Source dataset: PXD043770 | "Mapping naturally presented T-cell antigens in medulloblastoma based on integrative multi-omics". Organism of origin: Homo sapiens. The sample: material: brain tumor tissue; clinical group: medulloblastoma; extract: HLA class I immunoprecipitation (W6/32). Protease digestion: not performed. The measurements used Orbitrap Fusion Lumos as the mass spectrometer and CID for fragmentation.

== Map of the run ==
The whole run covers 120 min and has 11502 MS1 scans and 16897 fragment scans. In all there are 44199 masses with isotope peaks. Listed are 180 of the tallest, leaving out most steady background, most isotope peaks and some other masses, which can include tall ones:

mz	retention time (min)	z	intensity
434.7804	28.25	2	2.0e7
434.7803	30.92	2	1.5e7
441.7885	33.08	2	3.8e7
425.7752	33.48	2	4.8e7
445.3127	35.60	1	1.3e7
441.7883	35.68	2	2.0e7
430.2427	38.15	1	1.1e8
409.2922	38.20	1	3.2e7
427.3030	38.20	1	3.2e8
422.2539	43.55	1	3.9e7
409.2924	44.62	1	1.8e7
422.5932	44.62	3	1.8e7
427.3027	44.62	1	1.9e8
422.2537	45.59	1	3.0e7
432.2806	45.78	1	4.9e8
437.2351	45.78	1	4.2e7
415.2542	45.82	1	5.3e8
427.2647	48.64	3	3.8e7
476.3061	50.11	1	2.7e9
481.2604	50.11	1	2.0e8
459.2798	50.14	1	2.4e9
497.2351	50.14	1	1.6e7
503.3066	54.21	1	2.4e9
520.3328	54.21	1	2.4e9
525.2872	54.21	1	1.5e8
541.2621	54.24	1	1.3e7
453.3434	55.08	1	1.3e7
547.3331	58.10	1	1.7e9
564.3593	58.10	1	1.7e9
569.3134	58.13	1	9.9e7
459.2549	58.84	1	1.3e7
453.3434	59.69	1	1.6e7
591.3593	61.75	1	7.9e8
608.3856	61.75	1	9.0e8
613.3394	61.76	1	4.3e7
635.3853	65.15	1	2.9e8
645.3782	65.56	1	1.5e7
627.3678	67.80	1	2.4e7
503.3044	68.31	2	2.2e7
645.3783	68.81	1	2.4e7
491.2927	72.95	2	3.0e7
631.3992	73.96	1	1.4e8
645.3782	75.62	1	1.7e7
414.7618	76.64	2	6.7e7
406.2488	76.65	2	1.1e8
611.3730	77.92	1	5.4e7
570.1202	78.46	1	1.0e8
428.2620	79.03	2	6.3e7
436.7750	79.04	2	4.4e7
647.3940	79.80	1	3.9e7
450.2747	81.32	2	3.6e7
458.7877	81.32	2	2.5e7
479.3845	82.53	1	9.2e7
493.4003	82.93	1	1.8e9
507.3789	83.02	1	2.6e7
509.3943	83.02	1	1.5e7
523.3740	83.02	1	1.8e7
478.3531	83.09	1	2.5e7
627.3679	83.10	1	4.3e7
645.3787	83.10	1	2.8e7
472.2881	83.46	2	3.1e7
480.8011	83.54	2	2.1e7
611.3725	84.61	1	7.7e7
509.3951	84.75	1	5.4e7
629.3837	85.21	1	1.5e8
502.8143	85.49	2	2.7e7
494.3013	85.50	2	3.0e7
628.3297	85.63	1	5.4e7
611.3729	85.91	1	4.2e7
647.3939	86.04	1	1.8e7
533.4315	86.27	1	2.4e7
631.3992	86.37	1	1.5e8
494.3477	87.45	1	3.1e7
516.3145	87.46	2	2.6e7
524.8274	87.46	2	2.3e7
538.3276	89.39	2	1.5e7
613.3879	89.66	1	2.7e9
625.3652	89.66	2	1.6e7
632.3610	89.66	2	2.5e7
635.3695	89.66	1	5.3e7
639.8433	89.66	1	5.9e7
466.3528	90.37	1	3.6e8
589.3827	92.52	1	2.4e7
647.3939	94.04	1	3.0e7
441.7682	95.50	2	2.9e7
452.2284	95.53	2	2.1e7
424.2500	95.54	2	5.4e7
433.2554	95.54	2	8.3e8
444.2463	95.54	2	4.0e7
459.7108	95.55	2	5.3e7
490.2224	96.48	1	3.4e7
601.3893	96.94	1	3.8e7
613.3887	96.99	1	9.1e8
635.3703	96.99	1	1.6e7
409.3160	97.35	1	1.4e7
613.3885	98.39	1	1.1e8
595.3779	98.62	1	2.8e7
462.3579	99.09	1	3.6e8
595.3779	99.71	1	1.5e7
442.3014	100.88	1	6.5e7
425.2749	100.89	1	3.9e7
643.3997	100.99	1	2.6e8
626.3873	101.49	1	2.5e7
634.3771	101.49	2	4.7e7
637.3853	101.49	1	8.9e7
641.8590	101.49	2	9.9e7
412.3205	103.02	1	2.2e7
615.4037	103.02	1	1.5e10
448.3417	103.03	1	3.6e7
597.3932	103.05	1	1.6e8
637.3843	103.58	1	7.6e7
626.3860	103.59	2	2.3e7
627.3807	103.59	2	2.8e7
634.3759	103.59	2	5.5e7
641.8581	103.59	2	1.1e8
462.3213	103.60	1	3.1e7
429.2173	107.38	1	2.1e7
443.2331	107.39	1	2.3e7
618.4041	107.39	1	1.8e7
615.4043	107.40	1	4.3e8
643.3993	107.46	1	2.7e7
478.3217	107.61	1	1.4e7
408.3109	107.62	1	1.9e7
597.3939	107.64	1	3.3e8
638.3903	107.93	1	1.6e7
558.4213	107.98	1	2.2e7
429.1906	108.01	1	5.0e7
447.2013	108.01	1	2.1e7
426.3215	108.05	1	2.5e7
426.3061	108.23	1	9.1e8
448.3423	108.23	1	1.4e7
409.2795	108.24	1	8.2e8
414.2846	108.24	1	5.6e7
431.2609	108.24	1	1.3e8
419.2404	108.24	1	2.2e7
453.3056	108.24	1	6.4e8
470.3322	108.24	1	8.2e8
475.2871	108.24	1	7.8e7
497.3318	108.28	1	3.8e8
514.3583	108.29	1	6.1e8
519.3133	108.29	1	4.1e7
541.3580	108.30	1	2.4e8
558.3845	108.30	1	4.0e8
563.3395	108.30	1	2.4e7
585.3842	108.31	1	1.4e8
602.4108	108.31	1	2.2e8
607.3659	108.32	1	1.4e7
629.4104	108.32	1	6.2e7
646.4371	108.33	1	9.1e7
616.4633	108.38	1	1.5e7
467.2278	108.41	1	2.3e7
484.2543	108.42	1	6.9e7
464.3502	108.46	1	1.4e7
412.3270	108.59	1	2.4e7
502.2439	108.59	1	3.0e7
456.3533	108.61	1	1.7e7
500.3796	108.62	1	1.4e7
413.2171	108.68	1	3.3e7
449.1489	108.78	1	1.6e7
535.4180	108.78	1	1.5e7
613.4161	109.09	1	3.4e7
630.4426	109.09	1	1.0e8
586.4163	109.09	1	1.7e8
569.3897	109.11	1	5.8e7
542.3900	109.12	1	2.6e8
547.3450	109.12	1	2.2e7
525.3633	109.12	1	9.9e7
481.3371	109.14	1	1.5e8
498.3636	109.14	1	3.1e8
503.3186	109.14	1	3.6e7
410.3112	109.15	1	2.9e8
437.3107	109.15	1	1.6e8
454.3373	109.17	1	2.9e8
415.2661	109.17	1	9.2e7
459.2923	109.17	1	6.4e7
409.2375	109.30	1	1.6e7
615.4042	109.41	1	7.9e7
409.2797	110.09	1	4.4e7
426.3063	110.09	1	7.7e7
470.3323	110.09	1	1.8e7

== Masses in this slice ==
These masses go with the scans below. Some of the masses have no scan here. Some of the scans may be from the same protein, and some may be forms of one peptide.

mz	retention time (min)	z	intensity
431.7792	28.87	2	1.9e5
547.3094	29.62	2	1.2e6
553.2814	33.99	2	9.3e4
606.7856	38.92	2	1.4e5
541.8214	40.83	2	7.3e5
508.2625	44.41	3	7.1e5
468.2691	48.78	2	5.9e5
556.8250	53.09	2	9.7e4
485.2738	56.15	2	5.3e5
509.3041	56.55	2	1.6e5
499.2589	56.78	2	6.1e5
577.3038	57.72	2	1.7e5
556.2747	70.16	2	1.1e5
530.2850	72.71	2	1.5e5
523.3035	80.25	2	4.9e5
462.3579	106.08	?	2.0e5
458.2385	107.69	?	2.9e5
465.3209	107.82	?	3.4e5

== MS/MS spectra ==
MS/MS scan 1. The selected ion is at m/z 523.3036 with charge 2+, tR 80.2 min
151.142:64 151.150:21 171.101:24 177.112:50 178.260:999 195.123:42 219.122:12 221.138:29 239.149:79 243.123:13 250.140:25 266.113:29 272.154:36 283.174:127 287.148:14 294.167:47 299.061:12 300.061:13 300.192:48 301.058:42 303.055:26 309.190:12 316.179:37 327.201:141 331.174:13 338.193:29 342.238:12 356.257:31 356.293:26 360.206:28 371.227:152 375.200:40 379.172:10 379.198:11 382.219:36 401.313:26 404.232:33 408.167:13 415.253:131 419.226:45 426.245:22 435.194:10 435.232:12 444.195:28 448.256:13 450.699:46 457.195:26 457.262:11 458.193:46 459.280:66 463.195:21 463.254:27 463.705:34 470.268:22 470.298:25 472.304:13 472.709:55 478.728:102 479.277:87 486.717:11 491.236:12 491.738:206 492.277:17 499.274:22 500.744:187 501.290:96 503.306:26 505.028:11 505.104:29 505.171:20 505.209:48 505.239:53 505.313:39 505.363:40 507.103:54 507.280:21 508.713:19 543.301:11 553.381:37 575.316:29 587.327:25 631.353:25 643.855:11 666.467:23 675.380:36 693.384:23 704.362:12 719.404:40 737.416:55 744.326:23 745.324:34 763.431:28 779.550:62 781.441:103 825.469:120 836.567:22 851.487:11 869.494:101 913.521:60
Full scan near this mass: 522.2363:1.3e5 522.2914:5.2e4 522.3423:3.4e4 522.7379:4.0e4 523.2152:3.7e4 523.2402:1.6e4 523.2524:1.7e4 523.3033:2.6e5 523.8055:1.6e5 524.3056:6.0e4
Shortlist: not identified

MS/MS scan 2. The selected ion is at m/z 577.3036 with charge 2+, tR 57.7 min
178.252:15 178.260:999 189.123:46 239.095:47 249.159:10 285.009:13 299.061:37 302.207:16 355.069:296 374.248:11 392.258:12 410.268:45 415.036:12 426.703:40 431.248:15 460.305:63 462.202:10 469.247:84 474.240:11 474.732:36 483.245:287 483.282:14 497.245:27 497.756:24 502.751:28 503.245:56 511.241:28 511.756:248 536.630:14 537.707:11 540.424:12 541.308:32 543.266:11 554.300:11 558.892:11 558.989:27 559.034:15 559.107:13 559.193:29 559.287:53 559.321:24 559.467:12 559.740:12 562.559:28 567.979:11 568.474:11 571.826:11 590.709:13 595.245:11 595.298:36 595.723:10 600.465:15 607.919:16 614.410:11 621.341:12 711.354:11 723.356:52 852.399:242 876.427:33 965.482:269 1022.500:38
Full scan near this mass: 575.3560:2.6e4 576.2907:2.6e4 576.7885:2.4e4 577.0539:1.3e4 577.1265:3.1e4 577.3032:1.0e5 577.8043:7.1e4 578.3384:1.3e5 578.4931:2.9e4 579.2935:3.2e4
Shortlist:
- RQYFQEIGL: 0.99
Peak labels:
189.123,y2
302.207,y3
426.703,b6(2+)
431.248,y4
474.240,b7-H2O(2+)
474.732,b7-NH3(2+)
483.245,b7(2+)
502.751,b8-H2O(2+)
503.245,b8-NH3(2+)
511.756,b8(2+)
595.298,b4
723.356,b5
852.399,b6
965.482,b7
1022.500,b8

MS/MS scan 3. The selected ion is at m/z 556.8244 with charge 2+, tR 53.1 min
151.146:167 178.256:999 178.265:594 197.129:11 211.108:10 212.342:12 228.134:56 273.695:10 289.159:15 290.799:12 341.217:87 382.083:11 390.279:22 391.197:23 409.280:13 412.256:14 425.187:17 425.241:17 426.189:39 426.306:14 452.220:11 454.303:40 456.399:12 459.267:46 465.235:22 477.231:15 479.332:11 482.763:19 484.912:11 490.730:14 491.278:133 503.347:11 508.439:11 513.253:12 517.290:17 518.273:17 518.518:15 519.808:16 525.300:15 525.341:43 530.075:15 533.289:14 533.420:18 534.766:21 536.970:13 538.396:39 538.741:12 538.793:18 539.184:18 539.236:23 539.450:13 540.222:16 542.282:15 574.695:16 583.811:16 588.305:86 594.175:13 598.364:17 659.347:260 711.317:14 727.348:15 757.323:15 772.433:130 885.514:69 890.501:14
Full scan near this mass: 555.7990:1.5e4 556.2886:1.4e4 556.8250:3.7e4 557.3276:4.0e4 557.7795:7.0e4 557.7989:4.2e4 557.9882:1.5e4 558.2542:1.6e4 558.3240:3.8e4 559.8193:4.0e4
Shortlist:
- INLLAENGRL: 0.98
Peak labels:
211.108,b2-NH3
228.134,b2
341.217,b3
412.256,internal NLLA
426.306,a4
454.303,b4
459.267,y4
482.763,b9-NH3(2+)
491.278,b9(2+)
525.341,b5
588.305,y5
659.347,y6
772.433,y7
885.514,y8

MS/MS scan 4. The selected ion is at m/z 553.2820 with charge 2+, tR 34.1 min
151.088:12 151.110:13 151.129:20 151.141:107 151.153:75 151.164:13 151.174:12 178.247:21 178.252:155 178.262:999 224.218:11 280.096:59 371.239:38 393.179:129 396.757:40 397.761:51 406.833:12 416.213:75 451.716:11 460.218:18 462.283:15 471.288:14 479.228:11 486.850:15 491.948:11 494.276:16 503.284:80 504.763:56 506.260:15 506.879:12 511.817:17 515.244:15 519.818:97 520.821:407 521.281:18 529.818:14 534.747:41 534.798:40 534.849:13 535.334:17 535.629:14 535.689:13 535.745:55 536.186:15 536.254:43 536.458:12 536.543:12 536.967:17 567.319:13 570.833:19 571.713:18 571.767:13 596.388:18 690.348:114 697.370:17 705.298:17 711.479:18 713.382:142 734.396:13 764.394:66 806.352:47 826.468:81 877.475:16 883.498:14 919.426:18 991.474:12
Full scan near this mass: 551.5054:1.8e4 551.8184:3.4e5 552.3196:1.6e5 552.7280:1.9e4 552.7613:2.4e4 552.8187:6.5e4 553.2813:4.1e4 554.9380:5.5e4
Shortlist:
- AKTDPSILGGM[Oxidation]: 0.99
Peak labels:
280.096,y3
393.179,y4
416.213,b4
506.260,y5
521.281,precursor-CH4SO(2+)
690.348,y7
713.382,b7
826.468,b8

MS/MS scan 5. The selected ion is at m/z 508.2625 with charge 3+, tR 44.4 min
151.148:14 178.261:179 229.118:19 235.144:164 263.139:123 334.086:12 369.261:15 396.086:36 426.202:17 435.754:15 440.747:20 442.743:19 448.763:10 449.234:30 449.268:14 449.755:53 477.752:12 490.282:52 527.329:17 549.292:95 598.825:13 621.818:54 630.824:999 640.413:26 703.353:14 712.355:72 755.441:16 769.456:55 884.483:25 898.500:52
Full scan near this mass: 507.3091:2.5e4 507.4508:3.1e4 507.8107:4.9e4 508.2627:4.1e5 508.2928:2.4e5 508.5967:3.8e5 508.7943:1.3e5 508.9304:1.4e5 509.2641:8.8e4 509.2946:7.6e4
Shortlist:
- VYYTVPLVRHM[Oxidation]E: 0.90
Peak labels:
235.144,a2
263.139,b2
369.261,internal LVR
426.202,b3
449.234,y7(2+)
549.292,y9(2+)
598.825,y10-CH4SO(2+)
621.818,y10-H2O(2+)
630.824,y10(2+)
703.353,y11-H2O(2+)
712.355,y11(2+)

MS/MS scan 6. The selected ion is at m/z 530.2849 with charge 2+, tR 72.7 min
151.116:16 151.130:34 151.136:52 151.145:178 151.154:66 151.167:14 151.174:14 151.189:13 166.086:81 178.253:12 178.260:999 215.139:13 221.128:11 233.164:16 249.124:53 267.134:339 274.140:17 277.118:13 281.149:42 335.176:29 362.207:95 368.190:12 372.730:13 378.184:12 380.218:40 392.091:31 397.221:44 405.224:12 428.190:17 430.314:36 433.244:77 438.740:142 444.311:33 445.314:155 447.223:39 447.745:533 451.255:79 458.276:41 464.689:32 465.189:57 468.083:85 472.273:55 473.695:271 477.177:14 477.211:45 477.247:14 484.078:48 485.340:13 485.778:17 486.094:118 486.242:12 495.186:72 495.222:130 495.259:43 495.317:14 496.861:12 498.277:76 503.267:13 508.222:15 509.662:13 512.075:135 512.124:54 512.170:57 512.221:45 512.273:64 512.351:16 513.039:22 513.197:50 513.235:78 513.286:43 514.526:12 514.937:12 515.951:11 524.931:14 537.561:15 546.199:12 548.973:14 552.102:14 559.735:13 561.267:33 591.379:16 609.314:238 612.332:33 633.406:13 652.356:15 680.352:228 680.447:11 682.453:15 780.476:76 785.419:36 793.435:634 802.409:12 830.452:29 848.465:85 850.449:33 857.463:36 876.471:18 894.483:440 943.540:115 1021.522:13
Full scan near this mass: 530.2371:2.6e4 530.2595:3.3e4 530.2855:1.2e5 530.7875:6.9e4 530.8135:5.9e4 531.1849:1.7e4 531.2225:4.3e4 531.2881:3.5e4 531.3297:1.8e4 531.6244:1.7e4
Shortlist:
- RTFGFALTF: 0.99
Peak labels:
166.086,y1
215.139,internal LT
249.124,y2-H2O
267.134,y2
362.207,y3-H2O
380.218,y3
397.221,b7(2+)
405.224,b3
433.244,y4-H2O
438.740,b8-H2O(2+)
447.745,b8(2+)
451.255,y4
609.314,b5
652.356,a6
680.352,b6
793.435,b7
802.409,y7
876.471,b8-H2O
894.483,b8

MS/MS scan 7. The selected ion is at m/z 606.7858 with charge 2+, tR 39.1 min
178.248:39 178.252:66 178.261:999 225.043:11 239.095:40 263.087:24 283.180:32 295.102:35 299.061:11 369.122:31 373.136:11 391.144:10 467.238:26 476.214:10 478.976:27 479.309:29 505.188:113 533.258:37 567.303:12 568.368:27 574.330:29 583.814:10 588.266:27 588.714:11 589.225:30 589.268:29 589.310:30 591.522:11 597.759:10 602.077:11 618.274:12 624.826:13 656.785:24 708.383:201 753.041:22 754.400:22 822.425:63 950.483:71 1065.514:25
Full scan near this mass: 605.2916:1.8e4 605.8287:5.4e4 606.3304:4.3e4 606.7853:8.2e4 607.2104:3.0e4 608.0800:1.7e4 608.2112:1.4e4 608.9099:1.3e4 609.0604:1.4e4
Shortlist:
- RYFQINQDE: 0.99
Peak labels:
263.087,y2
373.136,y3-H2O
391.144,y3
467.238,b3
505.188,y4
533.258,b8(2+)
618.274,y5
708.383,b5
822.425,b6
950.483,b7
1065.514,b8

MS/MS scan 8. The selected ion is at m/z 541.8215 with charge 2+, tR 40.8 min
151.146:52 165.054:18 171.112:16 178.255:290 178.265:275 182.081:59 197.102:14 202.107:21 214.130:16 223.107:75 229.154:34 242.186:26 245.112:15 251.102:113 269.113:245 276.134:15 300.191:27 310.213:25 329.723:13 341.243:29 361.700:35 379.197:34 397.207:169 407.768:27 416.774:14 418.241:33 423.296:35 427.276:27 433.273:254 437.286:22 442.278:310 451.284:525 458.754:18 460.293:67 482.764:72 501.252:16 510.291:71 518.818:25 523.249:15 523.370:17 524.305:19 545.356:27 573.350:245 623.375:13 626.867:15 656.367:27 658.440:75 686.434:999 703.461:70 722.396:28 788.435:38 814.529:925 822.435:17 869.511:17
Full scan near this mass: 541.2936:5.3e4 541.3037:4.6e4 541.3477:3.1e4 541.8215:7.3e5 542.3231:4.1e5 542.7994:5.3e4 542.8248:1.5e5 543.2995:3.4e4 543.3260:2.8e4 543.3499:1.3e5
Shortlist:
- GRVFIIKSY: 0.99
Peak labels:
182.081,y1
197.102,b2-NH3
214.130,b2
242.186,internal IK
251.102,y2-H2O
269.113,y2
379.197,y3-H2O
397.207,y3
407.768,b7(2+)
442.278,b8-H2O(2+)
451.284,b8(2+)
510.291,y4
545.356,a5
573.350,b5
623.375,y5
658.440,a6
686.434,b6
814.529,b7
869.511,y7

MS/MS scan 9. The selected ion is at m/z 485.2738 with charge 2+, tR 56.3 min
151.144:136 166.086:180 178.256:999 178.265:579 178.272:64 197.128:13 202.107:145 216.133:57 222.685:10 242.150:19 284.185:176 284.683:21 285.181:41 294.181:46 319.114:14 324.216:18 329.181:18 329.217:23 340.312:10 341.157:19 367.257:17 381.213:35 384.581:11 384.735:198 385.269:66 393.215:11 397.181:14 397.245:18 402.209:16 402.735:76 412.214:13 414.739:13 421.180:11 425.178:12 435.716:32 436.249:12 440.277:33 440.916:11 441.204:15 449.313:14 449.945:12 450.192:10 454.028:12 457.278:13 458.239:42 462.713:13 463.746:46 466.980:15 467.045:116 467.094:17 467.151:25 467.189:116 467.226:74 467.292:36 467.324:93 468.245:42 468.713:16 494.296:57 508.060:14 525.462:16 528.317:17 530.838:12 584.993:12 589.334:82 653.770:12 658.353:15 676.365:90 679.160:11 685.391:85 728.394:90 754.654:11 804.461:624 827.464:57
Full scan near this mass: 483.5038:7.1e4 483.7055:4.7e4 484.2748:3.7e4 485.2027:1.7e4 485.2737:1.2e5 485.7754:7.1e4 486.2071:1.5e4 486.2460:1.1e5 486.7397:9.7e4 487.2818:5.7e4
Shortlist:
- AAVSFISKF: 0.99
Peak labels:
166.086,y1
242.150,b3
294.181,y2
329.181,b4
329.217,internal ISK
381.213,y3
402.735,b8(2+)
458.239,b5-H2O
494.296,y4
589.334,b6
658.353,b7-H2O
676.365,b7
728.394,y6
804.461,b8
827.464,y7

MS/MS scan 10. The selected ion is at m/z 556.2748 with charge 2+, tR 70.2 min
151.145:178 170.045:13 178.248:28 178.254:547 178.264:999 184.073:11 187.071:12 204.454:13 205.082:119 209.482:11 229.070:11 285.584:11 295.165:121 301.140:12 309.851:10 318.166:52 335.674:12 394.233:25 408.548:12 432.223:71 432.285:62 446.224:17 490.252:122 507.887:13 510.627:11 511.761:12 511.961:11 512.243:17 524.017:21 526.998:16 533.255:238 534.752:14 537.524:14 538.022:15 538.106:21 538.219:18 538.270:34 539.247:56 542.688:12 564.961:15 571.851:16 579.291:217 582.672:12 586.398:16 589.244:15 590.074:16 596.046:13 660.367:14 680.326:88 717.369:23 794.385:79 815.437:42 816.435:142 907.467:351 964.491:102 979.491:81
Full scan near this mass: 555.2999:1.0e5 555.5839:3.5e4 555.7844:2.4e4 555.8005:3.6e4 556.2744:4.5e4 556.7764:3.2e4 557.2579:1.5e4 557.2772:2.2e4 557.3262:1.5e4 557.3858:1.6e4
Shortlist:
- AVGGFFSQIGE: 0.99
Peak labels:
187.071,y2-H2O
205.082,y2
318.166,y3
432.223,b5
446.224,y4
533.255,y5
579.291,b6
680.326,y6
794.385,b8
907.467,b9
964.491,b10

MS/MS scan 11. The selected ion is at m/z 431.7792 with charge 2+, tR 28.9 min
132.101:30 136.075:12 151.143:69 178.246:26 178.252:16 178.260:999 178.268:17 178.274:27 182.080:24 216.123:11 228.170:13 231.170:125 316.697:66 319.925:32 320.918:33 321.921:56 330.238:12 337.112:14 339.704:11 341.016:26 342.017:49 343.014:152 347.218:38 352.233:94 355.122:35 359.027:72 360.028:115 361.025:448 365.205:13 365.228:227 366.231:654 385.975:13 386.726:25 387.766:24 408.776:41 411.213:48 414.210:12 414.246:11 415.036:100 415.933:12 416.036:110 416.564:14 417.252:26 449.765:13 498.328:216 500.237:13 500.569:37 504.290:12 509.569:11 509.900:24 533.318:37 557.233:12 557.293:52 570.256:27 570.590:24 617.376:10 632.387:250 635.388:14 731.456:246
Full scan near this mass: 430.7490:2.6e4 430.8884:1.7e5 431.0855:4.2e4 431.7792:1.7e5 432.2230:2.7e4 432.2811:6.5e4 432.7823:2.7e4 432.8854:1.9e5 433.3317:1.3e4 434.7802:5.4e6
Shortlist:
- KVHPAVVI: 0.99
Peak labels:
132.101,y1
228.170,b2
231.170,y2
316.697,b6(2+)
330.238,y3
347.218,b3-H2O
365.228,b3
366.231,b7(2+)
498.328,y5
533.318,b5
632.387,b6
635.388,y6
731.456,b7

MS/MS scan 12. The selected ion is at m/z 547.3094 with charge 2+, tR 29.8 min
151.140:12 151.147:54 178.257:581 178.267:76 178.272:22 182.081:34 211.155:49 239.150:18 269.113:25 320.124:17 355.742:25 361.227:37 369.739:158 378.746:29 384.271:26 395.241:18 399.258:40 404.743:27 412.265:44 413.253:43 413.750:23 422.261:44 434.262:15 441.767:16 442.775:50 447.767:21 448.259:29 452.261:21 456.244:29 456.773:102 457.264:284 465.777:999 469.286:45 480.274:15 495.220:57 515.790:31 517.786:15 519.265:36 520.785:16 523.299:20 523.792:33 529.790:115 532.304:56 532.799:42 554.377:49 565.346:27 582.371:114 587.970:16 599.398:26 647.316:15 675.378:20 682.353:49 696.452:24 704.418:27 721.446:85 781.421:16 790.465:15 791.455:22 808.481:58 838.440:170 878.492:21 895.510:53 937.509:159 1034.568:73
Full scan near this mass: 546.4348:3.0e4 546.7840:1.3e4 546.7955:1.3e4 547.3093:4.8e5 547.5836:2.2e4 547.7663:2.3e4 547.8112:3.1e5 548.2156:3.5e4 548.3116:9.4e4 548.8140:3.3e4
Shortlist:
- RVGVGIRSSY: 0.99
Peak labels:
182.081,y1
239.150,b2-NH3
269.113,y2
361.227,b7-NH3(2+)
369.739,b7(2+)
384.271,a4
395.241,b4-NH3
404.743,b8-NH3(2+)
412.265,b4
413.253,b8(2+)
447.767,b9-H2O(2+)
448.259,b9-NH3(2+)
452.261,b5-NH3
456.773,b9(2+)
469.286,b5
495.220,y4-NH3
554.377,a6
565.346,b6-NH3
582.371,b6
682.353,y6
721.446,b7-NH3
781.421,y7
808.481,b8-NH3
838.440,y8
895.510,b9-NH3
937.509,y9

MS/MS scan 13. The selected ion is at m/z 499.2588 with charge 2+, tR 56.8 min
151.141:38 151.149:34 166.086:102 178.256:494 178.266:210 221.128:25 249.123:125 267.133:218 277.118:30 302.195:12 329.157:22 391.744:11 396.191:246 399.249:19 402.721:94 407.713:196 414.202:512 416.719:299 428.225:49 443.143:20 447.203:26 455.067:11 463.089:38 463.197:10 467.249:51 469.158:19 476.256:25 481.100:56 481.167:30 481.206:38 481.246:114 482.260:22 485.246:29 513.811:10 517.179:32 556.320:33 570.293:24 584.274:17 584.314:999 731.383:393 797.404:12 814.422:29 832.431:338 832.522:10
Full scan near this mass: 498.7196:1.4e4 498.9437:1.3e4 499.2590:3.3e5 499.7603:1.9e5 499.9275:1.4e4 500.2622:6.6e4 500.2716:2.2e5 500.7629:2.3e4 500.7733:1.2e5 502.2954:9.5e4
Shortlist:
- GRDVGVFTF: 0.99
Peak labels:
166.086,y1
249.123,y2-H2O
267.133,y2
329.157,b3
396.191,y3-H2O
407.713,b8-H2O(2+)
414.202,y3
416.719,b8(2+)
428.225,b4
485.246,b5
556.320,a6
570.293,y5
584.314,b6
731.383,b7
814.422,b8-H2O
832.431,b8

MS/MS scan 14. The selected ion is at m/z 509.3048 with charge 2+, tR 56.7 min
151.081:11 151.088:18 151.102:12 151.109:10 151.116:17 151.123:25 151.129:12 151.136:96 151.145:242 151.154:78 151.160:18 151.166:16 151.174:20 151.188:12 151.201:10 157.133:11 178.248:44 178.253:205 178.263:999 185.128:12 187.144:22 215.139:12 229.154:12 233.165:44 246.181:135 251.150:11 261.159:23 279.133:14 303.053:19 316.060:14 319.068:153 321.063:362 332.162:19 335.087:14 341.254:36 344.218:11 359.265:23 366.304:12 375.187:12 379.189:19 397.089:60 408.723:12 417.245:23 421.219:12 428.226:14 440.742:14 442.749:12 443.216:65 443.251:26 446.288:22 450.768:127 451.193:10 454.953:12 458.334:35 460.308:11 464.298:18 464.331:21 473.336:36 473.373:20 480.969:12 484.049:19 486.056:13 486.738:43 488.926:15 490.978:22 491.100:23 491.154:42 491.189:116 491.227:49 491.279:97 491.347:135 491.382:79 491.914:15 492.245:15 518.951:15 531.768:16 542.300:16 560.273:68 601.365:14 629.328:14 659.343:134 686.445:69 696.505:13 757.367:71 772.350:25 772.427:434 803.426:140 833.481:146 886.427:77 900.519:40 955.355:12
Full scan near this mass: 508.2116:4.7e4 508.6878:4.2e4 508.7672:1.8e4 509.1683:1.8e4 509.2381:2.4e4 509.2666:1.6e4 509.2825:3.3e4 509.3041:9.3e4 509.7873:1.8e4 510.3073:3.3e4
Shortlist:
- AIM[Oxidation]DIVIKV: 0.99
Peak labels:
157.133,a2
185.128,b2
229.154,y2-NH3
246.181,y2
332.162,b3
341.254,y3-H2O
359.265,y3
417.245,y7(2+)
450.768,b8(2+)
458.334,y4
560.273,b5
659.343,b6
686.445,y6
772.427,b7
833.481,y7
900.519,b8

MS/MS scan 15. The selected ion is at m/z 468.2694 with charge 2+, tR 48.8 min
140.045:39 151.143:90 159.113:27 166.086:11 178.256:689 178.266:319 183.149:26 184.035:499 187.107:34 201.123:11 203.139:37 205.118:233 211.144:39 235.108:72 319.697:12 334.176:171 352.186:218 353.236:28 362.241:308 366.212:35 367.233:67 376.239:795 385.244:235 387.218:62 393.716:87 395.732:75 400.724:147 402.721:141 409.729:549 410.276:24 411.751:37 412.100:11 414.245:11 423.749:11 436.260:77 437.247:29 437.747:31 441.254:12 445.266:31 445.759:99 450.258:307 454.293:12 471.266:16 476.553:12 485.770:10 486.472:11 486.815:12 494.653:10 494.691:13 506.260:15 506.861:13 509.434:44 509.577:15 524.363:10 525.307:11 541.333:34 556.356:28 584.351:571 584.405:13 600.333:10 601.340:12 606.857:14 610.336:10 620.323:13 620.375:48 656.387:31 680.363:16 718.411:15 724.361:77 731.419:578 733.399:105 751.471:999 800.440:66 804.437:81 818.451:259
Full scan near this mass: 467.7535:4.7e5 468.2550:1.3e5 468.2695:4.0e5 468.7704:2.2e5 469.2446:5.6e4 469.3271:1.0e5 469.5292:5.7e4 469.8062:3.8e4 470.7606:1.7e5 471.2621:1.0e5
Shortlist:
- RVTGGIFSV: 0.99
Peak labels:
187.107,y2-H2O
205.118,y2
334.176,y3-H2O
352.186,y3
366.212,b7(2+)
400.724,b8-H2O(2+)
409.729,b8(2+)
414.245,b4
471.266,b5
556.356,a6
584.351,b6
680.363,y7
731.419,b7
800.440,b8-H2O
818.451,b8

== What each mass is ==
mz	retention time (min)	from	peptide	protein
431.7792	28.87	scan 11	KVHPAVVI	RPL23
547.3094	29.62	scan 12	RVGVGIRSSY	MCM5
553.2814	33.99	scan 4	AKTDPSILGGM[Oxidation]	ATP5PO
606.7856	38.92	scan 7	RYFQINQDE	RPL22
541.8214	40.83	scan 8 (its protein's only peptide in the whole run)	GRVFIIKSY	YTHDF1 (or a close relative) (rests on one peptide)
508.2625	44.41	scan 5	VYYTVPLVRHM[Oxidation]E	NIPSNAP1
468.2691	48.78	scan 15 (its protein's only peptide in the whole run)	RVTGGIFSV	TMEM263 (rests on one peptide)
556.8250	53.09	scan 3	INLLAENGRL	ATP5PO
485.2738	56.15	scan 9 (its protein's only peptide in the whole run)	AAVSFISKF	BTG1 (rests on one peptide)
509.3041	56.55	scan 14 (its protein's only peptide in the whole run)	AIM[Oxidation]DIVIKV	EIF2AK3 (rests on one peptide)
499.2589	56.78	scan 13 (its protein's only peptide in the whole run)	GRDVGVFTF	FBXO11 (rests on one peptide)
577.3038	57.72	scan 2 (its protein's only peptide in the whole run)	RQYFQEIGL	GALNT18 (rests on one peptide)
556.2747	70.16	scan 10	AVGGFFSQIGE	NIPSNAP1
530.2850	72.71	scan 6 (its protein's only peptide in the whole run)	RTFGFALTF	DENND5A (rests on one peptide)
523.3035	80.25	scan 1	unassigned	-
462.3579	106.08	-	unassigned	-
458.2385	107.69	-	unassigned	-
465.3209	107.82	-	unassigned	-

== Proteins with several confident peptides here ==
- Scans 3 and 4: 2 peptides of ATP synthase peripheral stalk subunit OSCP, mitochondrial (ATP5PO, P48047). These scans cover residues 109-118 and 175-185 of its 213 residues.
- Scans 5 and 10: 2 peptides of Protein NipSnap homolog 1 (NIPSNAP1, Q9BPW8). These scans cover residues 217-227 and 260-271 of its 284 residues.